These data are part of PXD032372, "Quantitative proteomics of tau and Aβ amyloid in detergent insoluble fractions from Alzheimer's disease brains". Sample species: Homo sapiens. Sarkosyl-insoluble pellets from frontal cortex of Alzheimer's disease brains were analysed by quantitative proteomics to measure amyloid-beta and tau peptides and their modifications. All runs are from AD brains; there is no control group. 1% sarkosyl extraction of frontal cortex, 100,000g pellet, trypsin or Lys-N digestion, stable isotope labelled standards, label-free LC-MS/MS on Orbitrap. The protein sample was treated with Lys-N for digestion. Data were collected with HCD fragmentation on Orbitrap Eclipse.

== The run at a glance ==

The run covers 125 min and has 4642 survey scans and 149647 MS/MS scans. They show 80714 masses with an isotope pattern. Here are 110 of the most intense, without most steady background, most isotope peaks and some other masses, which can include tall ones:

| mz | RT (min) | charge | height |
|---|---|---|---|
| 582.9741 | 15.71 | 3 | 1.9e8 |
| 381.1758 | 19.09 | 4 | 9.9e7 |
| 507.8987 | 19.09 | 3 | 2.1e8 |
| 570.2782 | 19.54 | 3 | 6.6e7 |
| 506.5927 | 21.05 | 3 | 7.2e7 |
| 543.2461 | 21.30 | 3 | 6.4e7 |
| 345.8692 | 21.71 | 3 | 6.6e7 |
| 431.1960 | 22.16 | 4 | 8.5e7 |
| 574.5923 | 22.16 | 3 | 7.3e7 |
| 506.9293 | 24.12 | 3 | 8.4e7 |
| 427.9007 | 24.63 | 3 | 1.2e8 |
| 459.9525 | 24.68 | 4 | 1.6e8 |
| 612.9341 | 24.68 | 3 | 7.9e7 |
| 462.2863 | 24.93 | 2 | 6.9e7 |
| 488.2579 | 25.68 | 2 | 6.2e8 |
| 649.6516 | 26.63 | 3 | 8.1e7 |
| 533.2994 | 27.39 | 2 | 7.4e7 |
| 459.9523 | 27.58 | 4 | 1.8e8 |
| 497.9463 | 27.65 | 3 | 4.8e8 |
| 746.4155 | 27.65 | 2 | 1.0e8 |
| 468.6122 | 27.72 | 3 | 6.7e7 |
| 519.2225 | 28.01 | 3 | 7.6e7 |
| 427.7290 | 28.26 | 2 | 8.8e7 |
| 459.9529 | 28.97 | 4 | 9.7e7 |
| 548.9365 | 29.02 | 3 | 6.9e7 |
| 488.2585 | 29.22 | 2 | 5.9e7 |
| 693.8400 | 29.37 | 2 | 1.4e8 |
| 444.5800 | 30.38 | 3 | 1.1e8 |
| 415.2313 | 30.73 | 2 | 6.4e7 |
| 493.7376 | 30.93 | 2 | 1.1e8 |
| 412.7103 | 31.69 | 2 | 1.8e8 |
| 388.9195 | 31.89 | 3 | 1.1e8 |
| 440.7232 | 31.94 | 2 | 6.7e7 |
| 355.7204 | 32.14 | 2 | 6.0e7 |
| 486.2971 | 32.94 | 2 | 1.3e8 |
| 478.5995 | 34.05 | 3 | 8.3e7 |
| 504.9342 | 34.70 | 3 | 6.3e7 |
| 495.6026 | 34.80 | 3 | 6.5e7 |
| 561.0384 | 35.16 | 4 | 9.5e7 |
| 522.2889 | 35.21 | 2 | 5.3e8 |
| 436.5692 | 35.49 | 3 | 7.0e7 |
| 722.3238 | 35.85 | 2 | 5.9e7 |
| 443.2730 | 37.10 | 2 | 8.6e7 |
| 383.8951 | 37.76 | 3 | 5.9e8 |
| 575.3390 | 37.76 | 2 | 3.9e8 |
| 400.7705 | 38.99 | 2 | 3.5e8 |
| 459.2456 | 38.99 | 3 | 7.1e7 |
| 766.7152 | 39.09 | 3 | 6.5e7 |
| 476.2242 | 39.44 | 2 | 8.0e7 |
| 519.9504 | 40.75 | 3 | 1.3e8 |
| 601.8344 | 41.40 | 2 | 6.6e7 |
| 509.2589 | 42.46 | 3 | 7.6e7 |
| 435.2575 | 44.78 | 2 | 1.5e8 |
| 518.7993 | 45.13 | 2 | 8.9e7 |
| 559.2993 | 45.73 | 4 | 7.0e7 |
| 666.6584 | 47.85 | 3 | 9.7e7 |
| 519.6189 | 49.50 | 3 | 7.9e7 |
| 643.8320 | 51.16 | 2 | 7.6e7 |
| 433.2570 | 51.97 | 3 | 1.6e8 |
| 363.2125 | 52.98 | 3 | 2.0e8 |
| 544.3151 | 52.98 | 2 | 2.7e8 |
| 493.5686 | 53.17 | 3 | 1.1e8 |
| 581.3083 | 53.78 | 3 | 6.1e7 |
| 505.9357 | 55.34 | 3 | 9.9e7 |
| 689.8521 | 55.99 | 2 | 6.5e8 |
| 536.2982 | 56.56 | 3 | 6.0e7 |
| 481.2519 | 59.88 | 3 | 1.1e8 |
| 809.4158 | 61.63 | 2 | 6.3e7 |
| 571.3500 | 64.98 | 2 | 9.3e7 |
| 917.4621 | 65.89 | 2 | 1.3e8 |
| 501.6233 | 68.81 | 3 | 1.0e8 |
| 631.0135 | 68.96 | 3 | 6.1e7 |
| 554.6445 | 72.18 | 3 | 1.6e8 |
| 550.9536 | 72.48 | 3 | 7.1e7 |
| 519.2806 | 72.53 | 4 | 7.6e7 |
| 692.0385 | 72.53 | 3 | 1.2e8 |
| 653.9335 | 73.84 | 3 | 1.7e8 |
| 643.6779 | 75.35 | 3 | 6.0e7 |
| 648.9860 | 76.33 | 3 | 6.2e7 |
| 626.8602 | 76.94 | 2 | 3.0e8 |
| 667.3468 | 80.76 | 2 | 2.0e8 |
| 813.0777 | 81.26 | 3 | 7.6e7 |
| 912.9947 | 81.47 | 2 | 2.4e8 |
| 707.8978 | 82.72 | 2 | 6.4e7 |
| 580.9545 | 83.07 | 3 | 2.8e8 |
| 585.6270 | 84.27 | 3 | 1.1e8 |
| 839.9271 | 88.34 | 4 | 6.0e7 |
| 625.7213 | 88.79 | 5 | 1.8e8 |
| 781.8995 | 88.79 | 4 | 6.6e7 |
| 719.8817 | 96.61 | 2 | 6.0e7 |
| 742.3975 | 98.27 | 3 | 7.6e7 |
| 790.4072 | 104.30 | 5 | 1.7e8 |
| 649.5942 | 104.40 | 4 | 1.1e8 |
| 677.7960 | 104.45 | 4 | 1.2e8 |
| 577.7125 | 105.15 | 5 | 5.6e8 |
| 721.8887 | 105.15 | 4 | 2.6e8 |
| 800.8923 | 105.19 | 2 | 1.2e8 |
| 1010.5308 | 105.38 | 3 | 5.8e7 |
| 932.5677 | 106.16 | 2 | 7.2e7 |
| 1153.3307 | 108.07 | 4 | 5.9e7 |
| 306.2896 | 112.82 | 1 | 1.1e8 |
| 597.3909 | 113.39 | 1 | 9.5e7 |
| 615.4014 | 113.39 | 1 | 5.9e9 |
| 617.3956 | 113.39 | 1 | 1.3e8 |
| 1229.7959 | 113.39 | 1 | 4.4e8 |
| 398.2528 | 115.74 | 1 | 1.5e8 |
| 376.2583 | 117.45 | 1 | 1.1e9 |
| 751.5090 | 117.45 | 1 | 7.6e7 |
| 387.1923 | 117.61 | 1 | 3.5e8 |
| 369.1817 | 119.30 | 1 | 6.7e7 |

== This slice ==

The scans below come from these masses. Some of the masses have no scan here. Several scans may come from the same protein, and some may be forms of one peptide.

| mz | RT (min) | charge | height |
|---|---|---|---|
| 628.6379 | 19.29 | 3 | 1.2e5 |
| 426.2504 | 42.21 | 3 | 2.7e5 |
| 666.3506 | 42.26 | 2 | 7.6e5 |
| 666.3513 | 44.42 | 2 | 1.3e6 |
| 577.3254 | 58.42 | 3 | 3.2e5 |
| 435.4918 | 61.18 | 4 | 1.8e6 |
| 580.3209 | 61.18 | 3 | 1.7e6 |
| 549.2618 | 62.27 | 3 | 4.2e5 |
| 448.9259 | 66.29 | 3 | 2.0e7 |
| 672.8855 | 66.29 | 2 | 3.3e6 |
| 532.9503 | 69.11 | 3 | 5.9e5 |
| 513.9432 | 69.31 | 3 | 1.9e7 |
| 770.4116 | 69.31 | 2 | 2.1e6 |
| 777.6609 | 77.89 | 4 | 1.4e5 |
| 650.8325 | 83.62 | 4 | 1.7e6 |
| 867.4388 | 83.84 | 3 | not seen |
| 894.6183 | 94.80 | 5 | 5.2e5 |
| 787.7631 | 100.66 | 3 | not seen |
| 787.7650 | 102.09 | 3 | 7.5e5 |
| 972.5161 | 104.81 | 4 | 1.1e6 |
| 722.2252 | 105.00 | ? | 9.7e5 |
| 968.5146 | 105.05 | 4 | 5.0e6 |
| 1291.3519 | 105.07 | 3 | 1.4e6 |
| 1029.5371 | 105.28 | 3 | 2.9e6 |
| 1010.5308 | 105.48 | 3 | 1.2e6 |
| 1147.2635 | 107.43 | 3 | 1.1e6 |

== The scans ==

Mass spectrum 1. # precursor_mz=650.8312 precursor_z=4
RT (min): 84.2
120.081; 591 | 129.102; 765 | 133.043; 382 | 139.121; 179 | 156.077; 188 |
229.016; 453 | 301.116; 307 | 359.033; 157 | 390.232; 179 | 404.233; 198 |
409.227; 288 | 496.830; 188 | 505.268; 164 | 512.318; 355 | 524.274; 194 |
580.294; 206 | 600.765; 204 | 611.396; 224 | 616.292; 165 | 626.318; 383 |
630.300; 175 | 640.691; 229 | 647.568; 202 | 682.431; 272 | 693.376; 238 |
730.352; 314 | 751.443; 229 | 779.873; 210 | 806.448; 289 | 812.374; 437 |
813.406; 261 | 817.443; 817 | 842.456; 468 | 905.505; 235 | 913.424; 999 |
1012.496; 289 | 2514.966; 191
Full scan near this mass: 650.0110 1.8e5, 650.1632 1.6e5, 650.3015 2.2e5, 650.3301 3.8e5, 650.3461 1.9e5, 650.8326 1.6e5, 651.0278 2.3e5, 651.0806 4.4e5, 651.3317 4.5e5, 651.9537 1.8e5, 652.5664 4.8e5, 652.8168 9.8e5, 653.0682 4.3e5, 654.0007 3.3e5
Peaks accounted for:
120.081 imm(F)
133.043 imm(C(cam))
156.077 y1
301.116 int NDA
512.318 b5
580.294 y10++
611.396 b6
626.318 y5
682.431 b7
730.352 y13++
779.873 y14++
812.374 y7
842.456 b8
913.424 y8
1012.496 y9
Sequence: KGVQVVAC[Carbamidomethyl]LSVNDAFVTGEWGRAH (confidence 99%)

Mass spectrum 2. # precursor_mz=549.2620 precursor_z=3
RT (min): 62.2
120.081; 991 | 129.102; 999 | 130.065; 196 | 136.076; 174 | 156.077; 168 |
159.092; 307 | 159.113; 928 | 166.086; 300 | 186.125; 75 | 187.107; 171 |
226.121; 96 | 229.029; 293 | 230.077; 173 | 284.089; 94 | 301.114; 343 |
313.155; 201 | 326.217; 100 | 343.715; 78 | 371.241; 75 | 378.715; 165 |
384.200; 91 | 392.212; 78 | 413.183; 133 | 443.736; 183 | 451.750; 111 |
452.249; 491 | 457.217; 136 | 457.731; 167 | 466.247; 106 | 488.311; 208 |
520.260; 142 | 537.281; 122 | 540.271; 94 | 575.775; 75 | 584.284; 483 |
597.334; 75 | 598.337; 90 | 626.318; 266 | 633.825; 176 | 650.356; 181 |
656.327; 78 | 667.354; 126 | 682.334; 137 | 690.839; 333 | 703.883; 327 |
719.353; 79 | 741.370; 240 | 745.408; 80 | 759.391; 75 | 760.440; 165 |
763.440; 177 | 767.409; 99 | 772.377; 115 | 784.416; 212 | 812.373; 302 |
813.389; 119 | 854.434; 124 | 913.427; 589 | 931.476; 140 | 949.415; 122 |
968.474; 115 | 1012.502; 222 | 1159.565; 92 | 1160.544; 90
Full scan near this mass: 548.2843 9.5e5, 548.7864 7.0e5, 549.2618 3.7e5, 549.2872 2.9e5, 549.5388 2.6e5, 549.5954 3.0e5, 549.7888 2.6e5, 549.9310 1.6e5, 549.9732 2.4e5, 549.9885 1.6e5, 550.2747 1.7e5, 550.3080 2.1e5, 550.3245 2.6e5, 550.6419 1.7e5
Relative to scan 1, the neutral mass is about 954.53 Da lighter. The peaks in common include that scan's y1, y5, y7, y8 and y9.
Peaks accounted for:
120.081 imm(F)
156.077 y1
159.092 imm(W)
159.113 a2
187.107 b2
301.114 int NDA
457.217 y8++
626.318 y5
812.373 y7
913.427 y8
1012.502 y9
1159.565 y10
Sequence: SVNDAFVTGEWGRAH (confidence 99%)

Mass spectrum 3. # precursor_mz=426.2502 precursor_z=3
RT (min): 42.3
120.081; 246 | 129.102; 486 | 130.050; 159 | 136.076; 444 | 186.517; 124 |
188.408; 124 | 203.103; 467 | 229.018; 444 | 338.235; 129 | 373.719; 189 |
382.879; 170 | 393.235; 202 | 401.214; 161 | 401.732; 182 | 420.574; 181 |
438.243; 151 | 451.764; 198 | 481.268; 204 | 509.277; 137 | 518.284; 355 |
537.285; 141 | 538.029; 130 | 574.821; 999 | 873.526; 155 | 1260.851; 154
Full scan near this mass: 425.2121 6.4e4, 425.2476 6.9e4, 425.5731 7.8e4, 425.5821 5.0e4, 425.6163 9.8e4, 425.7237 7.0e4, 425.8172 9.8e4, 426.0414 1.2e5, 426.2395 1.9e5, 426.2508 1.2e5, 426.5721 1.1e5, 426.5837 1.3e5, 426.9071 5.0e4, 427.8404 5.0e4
Peaks accounted for: nothing assigned
Sequence: unidentified

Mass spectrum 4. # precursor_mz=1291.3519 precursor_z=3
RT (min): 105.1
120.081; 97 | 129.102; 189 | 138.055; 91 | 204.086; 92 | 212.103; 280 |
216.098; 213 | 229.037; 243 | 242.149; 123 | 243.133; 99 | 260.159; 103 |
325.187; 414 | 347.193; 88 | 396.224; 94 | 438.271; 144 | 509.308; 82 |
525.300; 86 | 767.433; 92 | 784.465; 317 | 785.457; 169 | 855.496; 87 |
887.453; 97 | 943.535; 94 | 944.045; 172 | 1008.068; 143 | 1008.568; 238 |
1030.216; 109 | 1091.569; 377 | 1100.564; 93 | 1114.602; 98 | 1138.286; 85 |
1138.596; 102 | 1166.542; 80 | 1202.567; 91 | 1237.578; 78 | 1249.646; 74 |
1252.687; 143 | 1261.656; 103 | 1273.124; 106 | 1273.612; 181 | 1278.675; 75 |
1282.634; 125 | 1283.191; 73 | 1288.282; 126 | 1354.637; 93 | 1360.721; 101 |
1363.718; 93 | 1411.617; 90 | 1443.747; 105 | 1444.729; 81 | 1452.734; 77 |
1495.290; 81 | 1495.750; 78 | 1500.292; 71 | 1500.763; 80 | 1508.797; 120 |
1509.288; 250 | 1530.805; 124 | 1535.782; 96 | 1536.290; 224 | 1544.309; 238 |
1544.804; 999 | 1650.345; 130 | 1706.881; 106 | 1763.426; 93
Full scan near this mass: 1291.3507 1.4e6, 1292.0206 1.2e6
Peaks accounted for:
120.081 imm(F)
212.103 int PN
216.098 int SQ
242.149 y2-H2O
243.133 y2-NH3
260.159 y2
325.187 int PNI
347.193 y3
396.224 int LAPN
438.271 int PNII
525.300 int PNIIS
767.433 y7-NH3
784.465 y7
855.496 y8
944.045 b17++
1008.568 b18++
1091.569 b9
1114.602 b20++
1261.656 b11
1278.675 b24++
1360.721 b12
1443.747 b27-H2O++
1452.734 b27++
1500.292 b28-H2O++
1500.763 b28-NH3++
1509.288 b28++
1535.782 b29-H2O++
1536.290 b29-NH3++
1544.804 b29++
1650.345 b31++
1706.881 b32++
1763.426 b33++
Sequence: KRFSMVVQDGIVKALN[Deamidated]VEPDGTGLTC[Carbamidomethyl]SLAPNIISQL (confidence 65%)

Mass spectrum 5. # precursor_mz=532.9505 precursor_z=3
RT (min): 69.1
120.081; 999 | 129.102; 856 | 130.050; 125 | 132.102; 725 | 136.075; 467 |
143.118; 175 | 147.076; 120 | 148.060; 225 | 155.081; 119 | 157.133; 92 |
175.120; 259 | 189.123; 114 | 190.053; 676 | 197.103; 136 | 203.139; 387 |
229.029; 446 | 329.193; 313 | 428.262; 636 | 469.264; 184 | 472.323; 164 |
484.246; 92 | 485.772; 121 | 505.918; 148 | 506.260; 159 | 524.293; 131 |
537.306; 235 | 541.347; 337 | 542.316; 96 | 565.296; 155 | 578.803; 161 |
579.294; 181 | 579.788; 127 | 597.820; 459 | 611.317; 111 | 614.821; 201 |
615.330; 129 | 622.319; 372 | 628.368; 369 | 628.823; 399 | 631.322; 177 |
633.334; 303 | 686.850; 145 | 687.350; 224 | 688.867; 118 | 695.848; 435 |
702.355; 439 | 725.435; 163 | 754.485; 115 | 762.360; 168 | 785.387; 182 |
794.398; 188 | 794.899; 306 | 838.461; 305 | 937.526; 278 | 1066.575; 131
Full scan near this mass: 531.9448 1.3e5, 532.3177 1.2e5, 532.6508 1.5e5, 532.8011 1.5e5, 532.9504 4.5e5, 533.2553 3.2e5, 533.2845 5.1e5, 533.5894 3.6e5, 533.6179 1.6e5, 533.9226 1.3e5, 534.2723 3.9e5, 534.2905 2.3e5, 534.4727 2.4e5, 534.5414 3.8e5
Peaks accounted for:
120.081 imm(F)
132.102 y1
203.139 y2
469.264 b8++
537.306 b4
597.820 b10++
633.334 b11++
838.461 b7
937.526 b8
1066.575 b9
Sequence: KTH[Carbamidomethyl]LPGFVEQAEAL (confidence 70%)

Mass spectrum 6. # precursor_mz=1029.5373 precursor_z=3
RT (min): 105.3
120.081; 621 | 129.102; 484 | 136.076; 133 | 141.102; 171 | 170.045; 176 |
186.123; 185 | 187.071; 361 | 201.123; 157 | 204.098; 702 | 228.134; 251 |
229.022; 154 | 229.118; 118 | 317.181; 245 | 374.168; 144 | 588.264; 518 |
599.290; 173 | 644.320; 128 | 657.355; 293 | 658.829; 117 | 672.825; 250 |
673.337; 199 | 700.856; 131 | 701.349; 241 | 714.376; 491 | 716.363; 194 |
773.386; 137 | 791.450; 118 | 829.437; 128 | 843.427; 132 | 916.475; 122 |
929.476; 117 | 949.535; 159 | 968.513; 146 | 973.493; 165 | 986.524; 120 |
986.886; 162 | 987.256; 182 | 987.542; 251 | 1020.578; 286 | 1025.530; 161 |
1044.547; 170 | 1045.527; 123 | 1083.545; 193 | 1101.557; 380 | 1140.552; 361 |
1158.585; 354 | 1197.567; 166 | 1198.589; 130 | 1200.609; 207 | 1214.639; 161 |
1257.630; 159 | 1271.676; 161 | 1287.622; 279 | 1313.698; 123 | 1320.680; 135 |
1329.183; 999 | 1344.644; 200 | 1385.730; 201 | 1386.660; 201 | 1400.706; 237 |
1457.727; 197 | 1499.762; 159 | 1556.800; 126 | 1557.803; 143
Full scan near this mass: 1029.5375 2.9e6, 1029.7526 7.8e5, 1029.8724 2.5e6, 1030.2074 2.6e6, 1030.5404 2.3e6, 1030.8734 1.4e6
Peaks accounted for:
120.081 imm(F)
187.071 y2-NH3
204.098 y2
317.181 y3
374.168 int PEF
588.264 int PEFVD
599.290 b11++
672.825 b12++
701.349 int PEFVDI
714.376 b6
1025.530 b9
1140.552 b10
1197.567 b11
1271.676 b24++
1320.680 b25-NH3++
1329.183 b25++
1344.644 b12
1385.730 b26++
1457.727 b13
1556.800 b14
1557.803 b14 13C
Sequence: KE[Carbamidomethyl]LASQPDVDGFLVGGASLKPEFVDIINA (confidence 10%) / [Carbamidomethyl]-KELASQPDVDGFLVGGASLKPEFVDIINA (confidence 5%) / K[Carbamidomethyl]ELASQPDVDGFLVGGASLKPEFVDIINA (confidence 5%) / KELASQPD[Carbamidomethyl]VDGFLVGGASLKPEFVDIINA (confidence 5%)
The doubt is over which residue is modified.

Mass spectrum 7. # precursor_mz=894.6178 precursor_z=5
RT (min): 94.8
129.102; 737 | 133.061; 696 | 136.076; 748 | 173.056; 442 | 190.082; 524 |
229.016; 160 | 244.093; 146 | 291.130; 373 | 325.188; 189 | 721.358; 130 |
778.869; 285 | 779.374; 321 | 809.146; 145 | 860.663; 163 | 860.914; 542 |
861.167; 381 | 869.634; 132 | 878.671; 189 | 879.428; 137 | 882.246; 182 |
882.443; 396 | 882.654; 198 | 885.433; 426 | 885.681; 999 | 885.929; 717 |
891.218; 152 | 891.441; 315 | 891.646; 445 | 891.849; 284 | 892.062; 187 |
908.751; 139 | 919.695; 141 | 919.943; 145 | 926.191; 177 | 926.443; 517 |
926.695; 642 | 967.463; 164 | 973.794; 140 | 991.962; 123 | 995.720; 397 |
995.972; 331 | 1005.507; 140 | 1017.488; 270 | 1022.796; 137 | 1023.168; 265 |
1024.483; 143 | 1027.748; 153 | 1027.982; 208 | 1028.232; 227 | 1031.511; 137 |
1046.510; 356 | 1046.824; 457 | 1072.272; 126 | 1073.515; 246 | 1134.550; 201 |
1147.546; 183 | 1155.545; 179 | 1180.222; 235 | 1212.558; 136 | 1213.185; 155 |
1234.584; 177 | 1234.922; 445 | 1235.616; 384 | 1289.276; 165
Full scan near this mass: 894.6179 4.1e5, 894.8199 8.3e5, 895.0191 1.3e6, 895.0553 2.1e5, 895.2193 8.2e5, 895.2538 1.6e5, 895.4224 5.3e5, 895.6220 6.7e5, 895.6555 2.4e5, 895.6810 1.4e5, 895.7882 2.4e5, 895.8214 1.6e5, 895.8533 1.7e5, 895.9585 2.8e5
Peaks accounted for:
133.061 y1
136.076 imm(Y)
173.056 y2-NH3
190.082 y2
291.130 y3
721.358 b12++
778.869 b13++
779.374 b13++ 13C
891.218 precursor-NH3^5
1005.507 b8
1134.550 b9
1155.545 y31+++
1180.222 b31+++
1234.584 b32+++
1234.922 b32+++ 13C
Sequence: KFWEVISDEHGIDPTGSYHGDSDLQLERINVYYNEATGN (confidence 60%)

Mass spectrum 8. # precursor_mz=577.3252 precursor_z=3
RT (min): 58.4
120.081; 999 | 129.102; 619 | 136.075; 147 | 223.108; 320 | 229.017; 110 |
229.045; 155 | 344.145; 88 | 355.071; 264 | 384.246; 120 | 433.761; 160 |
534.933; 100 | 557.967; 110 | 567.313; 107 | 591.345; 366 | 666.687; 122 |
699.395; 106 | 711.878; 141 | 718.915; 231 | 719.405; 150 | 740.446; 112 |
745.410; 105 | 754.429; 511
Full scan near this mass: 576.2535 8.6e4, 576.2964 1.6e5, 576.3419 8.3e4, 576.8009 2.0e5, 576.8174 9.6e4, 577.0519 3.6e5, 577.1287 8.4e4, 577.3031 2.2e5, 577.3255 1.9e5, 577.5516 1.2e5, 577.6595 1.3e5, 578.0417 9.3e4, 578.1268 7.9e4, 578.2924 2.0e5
Peaks accounted for:
120.081 imm(F)
223.108 y2
591.345 b11++
718.915 b14++
754.429 b15++
Sequence: KAEGKVRLLADPTGAFG (confidence 60%)

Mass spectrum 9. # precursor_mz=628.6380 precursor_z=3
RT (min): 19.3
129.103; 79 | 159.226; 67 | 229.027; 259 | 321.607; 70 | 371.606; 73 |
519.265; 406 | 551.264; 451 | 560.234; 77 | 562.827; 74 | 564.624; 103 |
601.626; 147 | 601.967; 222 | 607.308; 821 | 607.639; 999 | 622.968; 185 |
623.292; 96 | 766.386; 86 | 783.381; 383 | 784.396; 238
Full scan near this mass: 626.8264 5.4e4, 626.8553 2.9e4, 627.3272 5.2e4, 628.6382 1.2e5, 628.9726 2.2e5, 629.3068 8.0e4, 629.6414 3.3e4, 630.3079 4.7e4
Peaks accounted for: nothing assigned
Sequence: unidentified

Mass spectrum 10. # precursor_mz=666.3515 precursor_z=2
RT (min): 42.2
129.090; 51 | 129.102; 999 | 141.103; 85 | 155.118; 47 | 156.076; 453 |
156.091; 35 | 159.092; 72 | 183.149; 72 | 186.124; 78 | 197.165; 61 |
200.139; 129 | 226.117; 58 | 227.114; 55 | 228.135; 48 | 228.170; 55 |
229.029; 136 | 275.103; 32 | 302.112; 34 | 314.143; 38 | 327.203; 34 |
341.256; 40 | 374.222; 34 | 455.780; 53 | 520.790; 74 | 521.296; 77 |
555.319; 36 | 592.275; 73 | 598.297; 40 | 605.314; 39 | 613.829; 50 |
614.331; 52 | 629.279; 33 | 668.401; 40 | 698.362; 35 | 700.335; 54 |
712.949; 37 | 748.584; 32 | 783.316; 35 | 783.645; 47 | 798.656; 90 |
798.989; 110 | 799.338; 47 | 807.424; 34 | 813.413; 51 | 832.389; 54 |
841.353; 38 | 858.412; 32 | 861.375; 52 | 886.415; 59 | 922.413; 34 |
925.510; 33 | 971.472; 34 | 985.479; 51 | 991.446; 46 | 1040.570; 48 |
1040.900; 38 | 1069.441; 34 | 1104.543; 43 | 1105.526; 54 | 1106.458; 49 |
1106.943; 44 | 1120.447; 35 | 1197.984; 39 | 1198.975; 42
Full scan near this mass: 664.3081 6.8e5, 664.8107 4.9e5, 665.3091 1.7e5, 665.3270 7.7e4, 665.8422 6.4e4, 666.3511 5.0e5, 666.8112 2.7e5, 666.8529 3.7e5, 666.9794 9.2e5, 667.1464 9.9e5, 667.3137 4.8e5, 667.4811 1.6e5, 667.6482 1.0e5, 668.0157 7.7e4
Peaks accounted for:
159.092 imm(W)
228.170 b2
341.256 b3
520.790 b9++
521.296 b9++ 13C
592.275 y4
605.314 b10-NH3++
613.829 b10++
614.331 b10++ 13C
991.446 y8
1040.570 b9
Sequence: KVIADNVKD[Carbamidomethyl]WS (confidence 20%) / KVIADNVK[Carbamidomethyl]DWS (confidence 20%)
The doubt is over which residue is modified.

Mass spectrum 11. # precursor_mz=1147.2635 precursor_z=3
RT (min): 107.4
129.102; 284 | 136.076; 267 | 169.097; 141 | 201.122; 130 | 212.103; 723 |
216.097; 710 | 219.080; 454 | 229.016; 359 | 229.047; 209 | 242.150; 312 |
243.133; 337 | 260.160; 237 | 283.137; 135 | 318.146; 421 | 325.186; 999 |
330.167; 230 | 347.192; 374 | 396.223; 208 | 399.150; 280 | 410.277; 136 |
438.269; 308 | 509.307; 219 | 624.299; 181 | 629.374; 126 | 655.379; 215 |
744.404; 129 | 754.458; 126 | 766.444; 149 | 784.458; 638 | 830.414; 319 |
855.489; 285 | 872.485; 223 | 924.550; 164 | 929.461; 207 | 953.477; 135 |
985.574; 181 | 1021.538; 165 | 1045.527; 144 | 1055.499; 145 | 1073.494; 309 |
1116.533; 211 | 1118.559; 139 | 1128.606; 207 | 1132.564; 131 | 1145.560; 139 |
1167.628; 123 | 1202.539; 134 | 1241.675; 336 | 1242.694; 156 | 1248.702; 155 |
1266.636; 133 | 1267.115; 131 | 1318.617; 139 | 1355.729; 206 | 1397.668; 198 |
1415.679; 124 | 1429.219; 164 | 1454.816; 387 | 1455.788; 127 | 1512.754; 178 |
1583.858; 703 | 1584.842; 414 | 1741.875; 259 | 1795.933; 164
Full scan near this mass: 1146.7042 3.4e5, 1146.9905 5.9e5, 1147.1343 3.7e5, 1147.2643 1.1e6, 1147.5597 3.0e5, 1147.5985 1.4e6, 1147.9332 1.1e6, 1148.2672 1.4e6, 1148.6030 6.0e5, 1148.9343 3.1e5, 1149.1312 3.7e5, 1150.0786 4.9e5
Peaks accounted for:
216.097 int GTG
219.080 b2
242.150 y2-H2O
243.133 y2-NH3
260.160 y2
283.137 int APN
318.146 b3
325.186 int PNI
330.167 y3-NH3
347.192 y3
396.223 int LAPN
399.150 int EPDG
438.269 int PNII
766.444 y7-H2O
784.458 y7
830.414 b8
855.489 y8
929.461 b9
1128.606 b11
1241.675 b12
1355.729 b13
1454.816 b14
1583.858 b15
1741.875 y17-H2O
1795.933 b17
Sequence: SMVVQDGIVKALNVEPDGTGLTC[Carbamidomethyl]SLAPNIISQL (confidence 90%)

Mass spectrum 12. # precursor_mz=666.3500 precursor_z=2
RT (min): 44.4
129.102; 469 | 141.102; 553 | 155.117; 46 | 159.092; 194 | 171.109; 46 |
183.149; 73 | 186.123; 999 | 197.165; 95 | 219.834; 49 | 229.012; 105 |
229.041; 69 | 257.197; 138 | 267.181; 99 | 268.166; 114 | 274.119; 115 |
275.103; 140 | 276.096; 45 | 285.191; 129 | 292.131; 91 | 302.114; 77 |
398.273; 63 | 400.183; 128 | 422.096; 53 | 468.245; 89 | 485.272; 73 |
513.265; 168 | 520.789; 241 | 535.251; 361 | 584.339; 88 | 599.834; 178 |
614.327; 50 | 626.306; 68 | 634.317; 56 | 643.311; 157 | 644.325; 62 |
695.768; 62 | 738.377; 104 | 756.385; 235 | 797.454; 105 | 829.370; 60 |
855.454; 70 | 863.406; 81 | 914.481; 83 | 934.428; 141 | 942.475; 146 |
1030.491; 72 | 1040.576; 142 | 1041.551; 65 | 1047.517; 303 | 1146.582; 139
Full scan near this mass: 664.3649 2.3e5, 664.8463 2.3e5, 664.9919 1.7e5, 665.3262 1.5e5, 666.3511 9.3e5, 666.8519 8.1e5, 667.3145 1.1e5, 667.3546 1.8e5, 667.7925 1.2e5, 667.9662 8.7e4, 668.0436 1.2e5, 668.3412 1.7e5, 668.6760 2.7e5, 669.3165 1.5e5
Peaks accounted for:
159.092 imm(W)
186.123 b1
257.197 a2
267.181 b2-H2O
268.166 b2-NH3
274.119 y2-H2O
285.191 b2
292.131 y2
302.114 int DW
398.273 b3
400.183 int ADNV
520.789 b9++
535.251 y4
584.339 b5
634.317 y5
797.454 b7
863.406 y7
934.428 y8
1030.491 y9-NH3
1040.576 b9
1047.517 y9
1146.582 y10
Sequence: [Carbamidomethyl]-KVIADNVKDWS (confidence 70%) / K[Carbamidomethyl]VIADNVKDWS (confidence 15%)
The doubt is over which residue is modified.

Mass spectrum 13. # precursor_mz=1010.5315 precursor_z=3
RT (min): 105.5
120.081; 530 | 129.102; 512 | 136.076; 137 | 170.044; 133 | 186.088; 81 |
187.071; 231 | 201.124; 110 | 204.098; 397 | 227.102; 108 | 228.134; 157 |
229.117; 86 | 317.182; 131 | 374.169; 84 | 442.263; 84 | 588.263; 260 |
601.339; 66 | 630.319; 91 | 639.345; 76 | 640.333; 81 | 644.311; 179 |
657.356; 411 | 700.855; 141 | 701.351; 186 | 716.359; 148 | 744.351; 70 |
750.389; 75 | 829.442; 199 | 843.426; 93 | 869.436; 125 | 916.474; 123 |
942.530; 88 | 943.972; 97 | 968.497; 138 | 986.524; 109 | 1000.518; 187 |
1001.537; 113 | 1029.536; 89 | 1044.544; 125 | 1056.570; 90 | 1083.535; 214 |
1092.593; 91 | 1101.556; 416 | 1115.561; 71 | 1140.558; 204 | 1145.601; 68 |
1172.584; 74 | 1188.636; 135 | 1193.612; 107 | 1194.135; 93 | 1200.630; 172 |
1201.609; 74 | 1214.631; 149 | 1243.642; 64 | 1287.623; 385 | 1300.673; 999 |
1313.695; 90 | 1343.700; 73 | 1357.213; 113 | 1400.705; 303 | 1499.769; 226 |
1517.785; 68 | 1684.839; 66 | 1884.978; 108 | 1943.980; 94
Peaks accounted for:
120.081 imm(F)
186.088 y2-H2O
187.071 y2-NH3
201.124 int SL
204.098 y2
227.102 int PE
228.134 int IN
229.117 int DI
317.182 y3
374.169 int PEF
442.263 b4
588.263 int PEFVD
639.345 b6-H2O
640.333 b6-NH3
644.311 b12++
657.356 b6
700.855 b13++
701.351 int PEFVDI
750.389 b14++
869.436 b8
968.497 b9
1000.518 y9-NH3
1083.535 b10
1140.558 b11
1145.601 y10
1193.612 b23++
1287.623 b12
1300.673 b25++
1357.213 b26++
1400.705 b13
1499.769 b14
1684.839 b17
1884.978 b19
Sequence: KELASQPDVDGFLVGGASLKPEFVDIINA (confidence 99%)

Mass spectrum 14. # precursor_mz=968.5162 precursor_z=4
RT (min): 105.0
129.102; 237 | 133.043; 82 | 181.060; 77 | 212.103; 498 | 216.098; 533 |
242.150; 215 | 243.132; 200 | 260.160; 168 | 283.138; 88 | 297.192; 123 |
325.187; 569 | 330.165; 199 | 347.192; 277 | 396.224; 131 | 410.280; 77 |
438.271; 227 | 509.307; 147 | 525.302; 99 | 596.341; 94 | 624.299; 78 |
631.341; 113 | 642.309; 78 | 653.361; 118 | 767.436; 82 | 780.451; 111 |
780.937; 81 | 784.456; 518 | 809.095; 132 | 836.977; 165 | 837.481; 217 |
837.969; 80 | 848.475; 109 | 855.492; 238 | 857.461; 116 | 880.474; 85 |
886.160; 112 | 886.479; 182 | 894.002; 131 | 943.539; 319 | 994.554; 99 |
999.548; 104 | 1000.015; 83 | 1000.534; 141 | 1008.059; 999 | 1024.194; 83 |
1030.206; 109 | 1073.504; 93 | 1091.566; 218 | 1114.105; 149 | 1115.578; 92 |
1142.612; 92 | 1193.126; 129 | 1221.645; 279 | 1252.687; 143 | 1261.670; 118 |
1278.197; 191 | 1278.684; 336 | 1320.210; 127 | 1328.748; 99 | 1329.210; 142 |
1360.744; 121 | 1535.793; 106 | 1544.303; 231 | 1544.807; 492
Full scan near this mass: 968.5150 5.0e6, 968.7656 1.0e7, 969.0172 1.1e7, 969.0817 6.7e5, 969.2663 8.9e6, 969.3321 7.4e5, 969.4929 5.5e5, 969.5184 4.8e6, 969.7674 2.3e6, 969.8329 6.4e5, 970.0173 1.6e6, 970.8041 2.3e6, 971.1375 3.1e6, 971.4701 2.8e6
Relative to scan 11, the neutral mass is about 431.27 Da heavier. The peaks in common include scan 11's y2, y3, y7 and y8. Moved by the same mass: that scan's b8 to 1261.670 (b11 here), b9 to 1360.744 (b12 here).
Peaks accounted for:
133.043 imm(C(cam))
212.103 int PN
216.098 int SQ
242.150 y2-H2O
243.132 y2-NH3
260.160 y2
283.138 int APN
325.187 int PNI
330.165 y3-NH3
347.192 y3
396.224 int LAPN
438.271 int PNII
525.302 int PNIIS
596.341 b16+++
631.341 b11++
653.361 int PNIISQ
767.436 y7-NH3
784.456 y7
836.977 b15++
837.481 y8-H2O
848.475 b7
855.492 y8
894.002 b16++
943.539 b17++
999.548 b18-NH3++
1008.059 b18++
1091.566 b9
1114.105 b20++
1142.612 b21++
1193.126 b22++
1221.645 b23++
1261.670 b11
1278.197 b24++
1320.210 b25-NH3++
1360.744 b12
1535.793 b29-NH3++
1544.303 b29++
1544.807 b29++ 13C
Sequence: KRFSMVVQDGIVKALNVEPDGTGLTC[Carbamidomethyl]SLAPNIISQL (confidence 99%)

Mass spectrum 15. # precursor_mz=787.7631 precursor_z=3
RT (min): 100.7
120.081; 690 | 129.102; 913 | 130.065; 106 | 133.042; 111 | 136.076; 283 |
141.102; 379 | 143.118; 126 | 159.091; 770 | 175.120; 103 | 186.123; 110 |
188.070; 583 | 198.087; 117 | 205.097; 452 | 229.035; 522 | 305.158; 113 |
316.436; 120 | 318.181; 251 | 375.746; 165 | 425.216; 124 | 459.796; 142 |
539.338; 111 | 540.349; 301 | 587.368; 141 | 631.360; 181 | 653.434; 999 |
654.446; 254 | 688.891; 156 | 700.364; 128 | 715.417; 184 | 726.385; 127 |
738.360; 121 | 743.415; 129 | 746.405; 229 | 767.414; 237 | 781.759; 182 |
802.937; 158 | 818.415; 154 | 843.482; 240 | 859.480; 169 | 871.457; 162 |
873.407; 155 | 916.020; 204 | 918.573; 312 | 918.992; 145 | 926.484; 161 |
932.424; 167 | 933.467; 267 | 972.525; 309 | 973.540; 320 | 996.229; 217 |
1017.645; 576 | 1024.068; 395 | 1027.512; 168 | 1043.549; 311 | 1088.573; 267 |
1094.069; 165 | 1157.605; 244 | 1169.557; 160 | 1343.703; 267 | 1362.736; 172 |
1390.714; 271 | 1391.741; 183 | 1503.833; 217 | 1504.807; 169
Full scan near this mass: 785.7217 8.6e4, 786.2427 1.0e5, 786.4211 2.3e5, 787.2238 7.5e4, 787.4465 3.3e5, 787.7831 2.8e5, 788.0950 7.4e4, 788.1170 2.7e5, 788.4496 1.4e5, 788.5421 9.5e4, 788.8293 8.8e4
Peaks accounted for:
120.081 imm(F)
186.123 b2
318.181 int IFG
631.360 y11++
688.891 y12++
700.364 b13++
746.405 y13++
781.759 precursor-H2O+++
802.937 y14++
859.480 y15++
916.020 y16++
973.540 y17++
1024.068 y18++
1088.573 y19++
1169.557 b11-H2O
Sequence: GKETDLLLDDSLVSIFGNRRL (confidence 99%)

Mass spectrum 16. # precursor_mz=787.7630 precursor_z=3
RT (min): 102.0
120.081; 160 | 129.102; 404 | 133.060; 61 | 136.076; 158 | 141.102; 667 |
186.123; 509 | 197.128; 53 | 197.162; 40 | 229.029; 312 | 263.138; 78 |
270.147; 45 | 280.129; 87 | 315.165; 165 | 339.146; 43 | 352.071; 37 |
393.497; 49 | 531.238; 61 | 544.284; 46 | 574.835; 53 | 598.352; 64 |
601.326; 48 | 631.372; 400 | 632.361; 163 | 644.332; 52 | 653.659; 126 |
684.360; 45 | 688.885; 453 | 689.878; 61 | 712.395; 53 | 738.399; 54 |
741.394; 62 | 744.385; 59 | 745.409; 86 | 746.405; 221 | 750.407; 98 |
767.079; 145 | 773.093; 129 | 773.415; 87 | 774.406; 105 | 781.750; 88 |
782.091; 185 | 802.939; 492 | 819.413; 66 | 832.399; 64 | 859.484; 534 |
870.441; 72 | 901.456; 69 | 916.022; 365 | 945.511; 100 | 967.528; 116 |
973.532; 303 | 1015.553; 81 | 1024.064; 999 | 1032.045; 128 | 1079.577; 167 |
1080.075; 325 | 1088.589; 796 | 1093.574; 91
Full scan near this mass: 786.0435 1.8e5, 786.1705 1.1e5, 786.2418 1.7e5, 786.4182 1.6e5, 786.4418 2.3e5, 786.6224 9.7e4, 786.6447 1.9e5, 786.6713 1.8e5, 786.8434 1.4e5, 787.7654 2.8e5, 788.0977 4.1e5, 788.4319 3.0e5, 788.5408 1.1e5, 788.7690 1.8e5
The same precursor as scan 15. Shared peaks include scan 15's y12++, y13++, y14++, y15++, y16++, y17++, y18++ and y19++.
Peaks accounted for:
120.081 imm(F)
186.123 b2
315.165 b3
531.238 b5
631.372 y11++
644.332 b6
688.885 y12++
745.409 y6-NH3
746.405 y13++
781.750 precursor-H2O+++
782.091 precursor-NH3+++
802.939 y14++
859.484 y15++
916.022 y16++
945.511 y8-NH3
973.532 y17++
1015.553 y18-NH3++
1024.064 y18++
1079.577 y19-H2O++
1080.075 y19-NH3++
1088.589 y19++
Sequence: GKETDLLLDDSLVSIFGNRRL (confidence 90%)

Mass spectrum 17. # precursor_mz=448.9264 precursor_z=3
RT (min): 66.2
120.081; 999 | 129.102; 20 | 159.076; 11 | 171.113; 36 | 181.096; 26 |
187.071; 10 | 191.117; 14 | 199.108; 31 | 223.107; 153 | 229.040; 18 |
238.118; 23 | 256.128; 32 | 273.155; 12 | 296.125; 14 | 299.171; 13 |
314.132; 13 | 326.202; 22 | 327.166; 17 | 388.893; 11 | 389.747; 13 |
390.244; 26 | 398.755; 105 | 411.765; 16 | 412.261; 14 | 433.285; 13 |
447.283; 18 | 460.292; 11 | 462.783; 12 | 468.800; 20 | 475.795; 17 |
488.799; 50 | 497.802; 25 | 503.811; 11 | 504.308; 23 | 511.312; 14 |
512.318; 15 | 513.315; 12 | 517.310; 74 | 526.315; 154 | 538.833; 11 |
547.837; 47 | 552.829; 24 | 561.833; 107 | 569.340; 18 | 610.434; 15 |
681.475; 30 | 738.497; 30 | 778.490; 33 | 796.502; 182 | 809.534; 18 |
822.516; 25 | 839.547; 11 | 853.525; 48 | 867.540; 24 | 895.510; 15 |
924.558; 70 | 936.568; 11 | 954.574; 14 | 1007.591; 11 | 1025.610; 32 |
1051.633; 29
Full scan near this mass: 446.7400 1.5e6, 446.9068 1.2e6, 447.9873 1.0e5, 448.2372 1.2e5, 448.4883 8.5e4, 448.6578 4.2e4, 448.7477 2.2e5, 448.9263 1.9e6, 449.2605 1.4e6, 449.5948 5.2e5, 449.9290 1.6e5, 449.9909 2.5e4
Peaks accounted for:
120.081 imm(F)
159.076 int TG
171.113 int PT-CO
181.096 int PT-H2O
187.071 int AD
199.108 int PT
223.107 y2
238.118 int PTG-H2O
256.128 int PTG
296.125 int DPT-H2O
314.132 int DPT
327.166 int PTGA
389.747 b7-H2O++
390.244 b7-NH3++
398.755 b7++
447.283 b8++
488.799 b9-H2O++
497.802 b9++
517.310 b10-H2O++
526.315 b10++
552.829 b11-H2O++
561.833 b11++
610.434 b5
681.475 b6
778.490 b7-H2O
796.502 b7
1051.633 b10
Sequence: KVRLLADPTGAFG (confidence 99%)

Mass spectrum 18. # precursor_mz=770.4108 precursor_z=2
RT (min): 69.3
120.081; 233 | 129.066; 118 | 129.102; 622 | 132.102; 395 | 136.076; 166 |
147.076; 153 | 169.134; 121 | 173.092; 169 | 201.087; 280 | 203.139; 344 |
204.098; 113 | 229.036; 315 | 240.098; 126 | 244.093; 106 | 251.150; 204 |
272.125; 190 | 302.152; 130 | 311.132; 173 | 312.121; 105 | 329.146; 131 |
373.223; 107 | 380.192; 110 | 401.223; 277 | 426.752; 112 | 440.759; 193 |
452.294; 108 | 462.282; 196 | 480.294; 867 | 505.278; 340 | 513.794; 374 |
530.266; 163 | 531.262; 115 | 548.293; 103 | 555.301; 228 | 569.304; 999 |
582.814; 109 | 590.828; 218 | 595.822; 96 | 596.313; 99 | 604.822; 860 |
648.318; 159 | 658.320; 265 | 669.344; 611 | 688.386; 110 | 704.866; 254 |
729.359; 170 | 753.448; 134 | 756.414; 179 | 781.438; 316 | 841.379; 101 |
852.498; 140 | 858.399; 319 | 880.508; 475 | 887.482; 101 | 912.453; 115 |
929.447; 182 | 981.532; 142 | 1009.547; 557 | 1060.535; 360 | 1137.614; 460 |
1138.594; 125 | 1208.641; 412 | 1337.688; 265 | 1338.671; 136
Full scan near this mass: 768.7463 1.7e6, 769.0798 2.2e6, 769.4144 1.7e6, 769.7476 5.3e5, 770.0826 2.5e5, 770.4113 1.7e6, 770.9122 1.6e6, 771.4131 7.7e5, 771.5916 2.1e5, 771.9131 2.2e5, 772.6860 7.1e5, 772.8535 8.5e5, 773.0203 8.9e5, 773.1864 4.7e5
Peaks accounted for:
120.081 imm(F)
132.102 y1
173.092 int AE-CO
201.087 int AE
203.139 y2
251.150 int HL
272.125 int AEA
302.152 int PGF
329.146 int EQA
440.759 b8++
462.282 b4-H2O
480.294 b4
505.278 b9++
530.266 int PGFVE
569.304 b10++
595.822 b11-H2O++
596.313 b11-NH3++
604.822 b11++
658.320 int PGFVEQ
669.344 b12++
704.866 b13++
781.438 b7
880.508 b8
1009.547 b9
1060.535 y10
1137.614 b10
1208.641 b11
1337.688 b12
Sequence: KTHLPGFVEQAEAL (confidence 99%)

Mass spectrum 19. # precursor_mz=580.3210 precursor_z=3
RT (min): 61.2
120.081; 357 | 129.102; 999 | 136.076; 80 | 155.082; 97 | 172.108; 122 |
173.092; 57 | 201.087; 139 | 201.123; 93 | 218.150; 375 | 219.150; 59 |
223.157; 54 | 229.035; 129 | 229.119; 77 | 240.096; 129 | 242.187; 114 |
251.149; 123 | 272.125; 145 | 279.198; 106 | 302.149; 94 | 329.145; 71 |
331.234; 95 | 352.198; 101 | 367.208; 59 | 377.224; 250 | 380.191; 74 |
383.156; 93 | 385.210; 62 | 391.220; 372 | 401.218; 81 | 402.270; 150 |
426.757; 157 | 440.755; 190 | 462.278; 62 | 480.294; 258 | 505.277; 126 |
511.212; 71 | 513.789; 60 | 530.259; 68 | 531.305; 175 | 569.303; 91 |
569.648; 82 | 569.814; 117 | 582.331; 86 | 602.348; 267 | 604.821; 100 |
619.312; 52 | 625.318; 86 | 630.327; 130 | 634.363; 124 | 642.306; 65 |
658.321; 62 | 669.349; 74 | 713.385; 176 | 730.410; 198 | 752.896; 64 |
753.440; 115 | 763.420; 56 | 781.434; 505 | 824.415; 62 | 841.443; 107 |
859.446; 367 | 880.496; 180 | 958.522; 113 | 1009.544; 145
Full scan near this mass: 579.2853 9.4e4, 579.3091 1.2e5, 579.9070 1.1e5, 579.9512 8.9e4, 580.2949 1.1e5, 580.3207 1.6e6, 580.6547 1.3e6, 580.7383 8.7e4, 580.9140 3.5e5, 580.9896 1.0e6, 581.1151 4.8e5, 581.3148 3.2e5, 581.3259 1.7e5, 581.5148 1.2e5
Against scan 18, the neutral mass is about 199.13 Da heavier. The peaks in common include scan 18's b7, b8, b8++, b9, b9++, b10++, b11++ and b12++. Moved by the same mass: scan 18's y1 to 331.234 (y3 here), y2 to 402.270 (y4 here).
Peaks accounted for:
120.081 imm(F)
155.082 int PG
173.092 int AE-CO
201.087 int AE
201.123 y2-NH3
218.150 y2
223.157 int HL-CO
229.119 int VE
242.187 int LK
251.149 int HL
272.125 int AEA
302.149 int PGF
329.145 int EQA
331.234 y3
352.198 int THL
367.208 b3
385.210 int AEAL
391.220 b7++
401.218 int PGFV
402.270 y4
440.755 b8++
462.278 b4-H2O
480.294 b4
505.277 b9++
530.259 int PGFVE
531.305 y5
569.303 b10++
602.348 y6
604.821 b11++
630.327 y12++
634.363 b6
658.321 int PGFVEQ
669.349 b12++
713.385 y7-NH3
730.410 y7
752.896 b14-NH3++
753.440 a7
763.420 b7-H2O
781.434 b7
841.443 y8-H2O
859.446 y8
880.496 b8
958.522 y9
1009.544 b9
Sequence: KTHLPGFVEQAEALKA (confidence 99%)

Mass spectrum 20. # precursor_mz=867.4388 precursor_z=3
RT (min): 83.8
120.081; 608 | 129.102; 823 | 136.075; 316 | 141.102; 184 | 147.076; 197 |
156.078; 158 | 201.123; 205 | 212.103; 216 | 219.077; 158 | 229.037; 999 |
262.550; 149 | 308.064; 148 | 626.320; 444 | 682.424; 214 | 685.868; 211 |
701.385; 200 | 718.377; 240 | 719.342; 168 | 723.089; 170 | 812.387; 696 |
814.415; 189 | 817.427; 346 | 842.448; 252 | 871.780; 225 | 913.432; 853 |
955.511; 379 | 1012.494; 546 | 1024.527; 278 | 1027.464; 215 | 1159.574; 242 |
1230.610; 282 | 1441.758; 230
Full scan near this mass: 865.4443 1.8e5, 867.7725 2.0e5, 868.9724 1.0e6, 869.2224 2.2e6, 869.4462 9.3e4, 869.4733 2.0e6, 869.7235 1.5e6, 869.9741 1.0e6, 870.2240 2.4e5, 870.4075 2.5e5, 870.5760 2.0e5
Same neutral mass as scan 1, in a different charge state and at about the same time. The peaks in common include scan 1's b7, y1, y5, y7, y8 and y9.
Peaks accounted for:
120.081 imm(F)
156.078 y1
201.123 int LS
626.320 y5
682.424 b7
685.868 b13++
812.387 y7
913.432 y8
1012.494 y9
1159.574 y10
1230.610 y11
1441.758 b14
Sequence: KGVQVVAC[Carbamidomethyl]LSVNDAFVTGEWGRAH (confidence 90%)

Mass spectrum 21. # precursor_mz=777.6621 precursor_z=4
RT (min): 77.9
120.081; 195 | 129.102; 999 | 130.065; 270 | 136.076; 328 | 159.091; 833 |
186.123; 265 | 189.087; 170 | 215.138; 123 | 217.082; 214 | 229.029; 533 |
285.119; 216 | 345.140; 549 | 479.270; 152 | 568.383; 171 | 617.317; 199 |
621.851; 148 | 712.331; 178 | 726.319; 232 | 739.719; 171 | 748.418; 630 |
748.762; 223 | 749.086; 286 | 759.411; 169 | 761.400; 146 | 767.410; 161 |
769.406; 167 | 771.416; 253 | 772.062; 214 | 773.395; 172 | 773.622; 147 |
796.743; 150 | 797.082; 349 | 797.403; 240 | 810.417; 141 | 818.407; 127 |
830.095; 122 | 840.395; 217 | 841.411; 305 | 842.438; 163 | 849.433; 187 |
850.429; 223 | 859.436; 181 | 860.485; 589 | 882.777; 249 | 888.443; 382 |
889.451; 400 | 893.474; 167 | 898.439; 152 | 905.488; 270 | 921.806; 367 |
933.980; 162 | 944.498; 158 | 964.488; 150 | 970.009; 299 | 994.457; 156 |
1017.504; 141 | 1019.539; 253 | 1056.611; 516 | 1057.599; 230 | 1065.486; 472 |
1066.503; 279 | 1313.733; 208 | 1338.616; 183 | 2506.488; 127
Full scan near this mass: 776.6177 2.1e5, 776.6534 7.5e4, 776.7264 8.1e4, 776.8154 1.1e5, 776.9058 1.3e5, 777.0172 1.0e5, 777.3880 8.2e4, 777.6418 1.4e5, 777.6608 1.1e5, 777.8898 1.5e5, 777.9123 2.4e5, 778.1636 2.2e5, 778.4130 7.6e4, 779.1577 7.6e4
Peaks accounted for: nothing assigned
Sequence: none found

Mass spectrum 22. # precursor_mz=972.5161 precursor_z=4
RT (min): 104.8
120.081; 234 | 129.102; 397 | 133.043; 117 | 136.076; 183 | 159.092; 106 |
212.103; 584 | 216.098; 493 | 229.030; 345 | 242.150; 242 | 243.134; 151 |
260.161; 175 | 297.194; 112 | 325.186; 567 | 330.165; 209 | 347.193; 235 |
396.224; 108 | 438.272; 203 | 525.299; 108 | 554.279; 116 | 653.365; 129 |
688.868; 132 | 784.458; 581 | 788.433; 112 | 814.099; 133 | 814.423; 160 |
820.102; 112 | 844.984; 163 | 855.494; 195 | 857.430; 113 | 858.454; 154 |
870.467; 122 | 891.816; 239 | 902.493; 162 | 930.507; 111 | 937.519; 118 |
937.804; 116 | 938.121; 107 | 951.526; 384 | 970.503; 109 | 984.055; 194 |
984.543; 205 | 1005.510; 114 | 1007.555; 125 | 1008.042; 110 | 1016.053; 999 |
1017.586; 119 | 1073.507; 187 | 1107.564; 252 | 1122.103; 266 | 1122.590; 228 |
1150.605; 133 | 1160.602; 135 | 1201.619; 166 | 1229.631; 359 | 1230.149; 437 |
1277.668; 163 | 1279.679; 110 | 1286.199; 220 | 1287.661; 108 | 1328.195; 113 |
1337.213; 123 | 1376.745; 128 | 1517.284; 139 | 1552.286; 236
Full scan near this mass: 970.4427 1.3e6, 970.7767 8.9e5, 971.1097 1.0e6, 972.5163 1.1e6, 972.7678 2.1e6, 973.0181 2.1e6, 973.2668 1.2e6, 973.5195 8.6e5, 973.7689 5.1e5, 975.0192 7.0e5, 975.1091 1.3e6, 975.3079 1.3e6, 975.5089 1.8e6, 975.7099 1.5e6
Against scan 14, this peptide measures about 16.00 Da heavier. Recurring here: scan 14's y2, y3, y7 and y8. Shifted by that mass, divided by the ion's charge: scan 14's b9 to 1107.564, b11 to 1277.668, b12 to 1376.745, b15++ to 844.984, b17++ to 951.526.
Peaks accounted for:
120.081 imm(F)
133.043 imm(C(cam))
212.103 int PN
216.098 int SQ
242.150 y2-H2O
243.134 y2-NH3
260.161 y2
325.186 int PNI
330.165 y3-NH3
347.193 y3
396.224 int LAPN
438.272 int PNII
525.299 int PNIIS
554.279 b9++
653.365 int PNIISQ
688.868 b12++
784.458 y7
788.433 b14++
820.102 b23+++
844.984 b15++
855.494 y8
951.526 b17++
1007.555 b18-NH3++
1016.053 b18++
1107.564 b9
1122.103 b20++
1150.605 b21++
1229.631 b23++
1277.668 b11
1286.199 b24++
1328.195 b25-NH3++
1376.745 b12
1552.286 b29++
Sequence: KRFSM[Oxidation]VVQDGIVKALNVEPDGTGLTC[Carbamidomethyl]SLAPNIISQL (confidence 90%)

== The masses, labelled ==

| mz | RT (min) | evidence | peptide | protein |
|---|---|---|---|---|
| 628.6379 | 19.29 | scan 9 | no label | - |
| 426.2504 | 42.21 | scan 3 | no label | - |
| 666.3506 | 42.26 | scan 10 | KVIADNVKD[Carbamidomethyl]WS (only a guess) | TPI1, if the peptide is right |
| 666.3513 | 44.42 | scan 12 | [Carbamidomethyl]-KVIADNVKDWS (site uncertain) | TPI1 |
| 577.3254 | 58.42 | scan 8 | KAEGKVRLLADPTGAFG (uncertain) | PRDX5, if the peptide is right |
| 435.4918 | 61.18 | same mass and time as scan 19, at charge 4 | KTHLPGFVEQAEALKA | PRDX5 |
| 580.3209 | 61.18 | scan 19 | KTHLPGFVEQAEALKA | PRDX5 |
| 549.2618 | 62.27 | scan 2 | SVNDAFVTGEWGRAH | PRDX5 |
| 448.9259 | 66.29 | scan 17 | KVRLLADPTGAFG | PRDX5 |
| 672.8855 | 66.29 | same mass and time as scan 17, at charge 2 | KVRLLADPTGAFG | PRDX5 |
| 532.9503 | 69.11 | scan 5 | KTH[Carbamidomethyl]LPGFVEQAEAL (uncertain) | PRDX5, if the peptide is right |
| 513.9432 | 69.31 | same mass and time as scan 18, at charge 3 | KTHLPGFVEQAEAL | PRDX5 |
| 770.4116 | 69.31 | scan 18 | KTHLPGFVEQAEAL | PRDX5 |
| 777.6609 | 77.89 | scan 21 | no label | - |
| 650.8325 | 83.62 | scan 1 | KGVQVVAC[Carbamidomethyl]LSVNDAFVTGEWGRAH | PRDX5 |
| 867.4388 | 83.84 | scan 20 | KGVQVVAC[Carbamidomethyl]LSVNDAFVTGEWGRAH | PRDX5 |
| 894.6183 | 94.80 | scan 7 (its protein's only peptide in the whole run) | KFWEVISDEHGIDPTGSYHGDSDLQLERINVYYNEATGN (uncertain) | TUBB2B, if the peptide is right (rests on one peptide) |
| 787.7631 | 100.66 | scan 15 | GKETDLLLDDSLVSIFGNRRL | PRDX5 |
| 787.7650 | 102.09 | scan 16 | GKETDLLLDDSLVSIFGNRRL | PRDX5 |
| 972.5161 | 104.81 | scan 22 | KRFSM[Oxidation]VVQDGIVKALNVEPDGTGLTC[Carbamidomethyl]SLAPNIISQL | PRDX5 |
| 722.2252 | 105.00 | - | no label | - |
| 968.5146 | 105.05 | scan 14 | KRFSMVVQDGIVKALNVEPDGTGLTC[Carbamidomethyl]SLAPNIISQL | PRDX5 |
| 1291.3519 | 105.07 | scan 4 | KRFSMVVQDGIVKALN[Deamidated]VEPDGTGLTC[Carbamidomethyl]SLAPNIISQL (uncertain) | PRDX5, if the peptide is right |
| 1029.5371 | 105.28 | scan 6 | KE[Carbamidomethyl]LASQPDVDGFLVGGASLKPEFVDIINA (only a guess) | TPI1, if the peptide is right |
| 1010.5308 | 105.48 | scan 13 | KELASQPDVDGFLVGGASLKPEFVDIINA | TPI1 |
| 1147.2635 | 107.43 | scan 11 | SMVVQDGIVKALNVEPDGTGLTC[Carbamidomethyl]SLAPNIISQL | PRDX5 |

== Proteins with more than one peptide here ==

- Scans 1, 2, 11, 14, 15, 16, 17, 18, 19, 20 and 22: 8 peptides of Peroxiredoxin-5, mitochondrial (PRDX5, P30044). These scans cover residues 102-141 and 146-214 of its 214 residues. Scans 4, 5 and 8 may belong here too.
- Scans 12 and 13: 2 peptides of Triosephosphate isomerase (TPI1, P60174). These scans cover residues 149-159 and 219-247 of its 249 residues. Scans 6 and 10 may belong here too.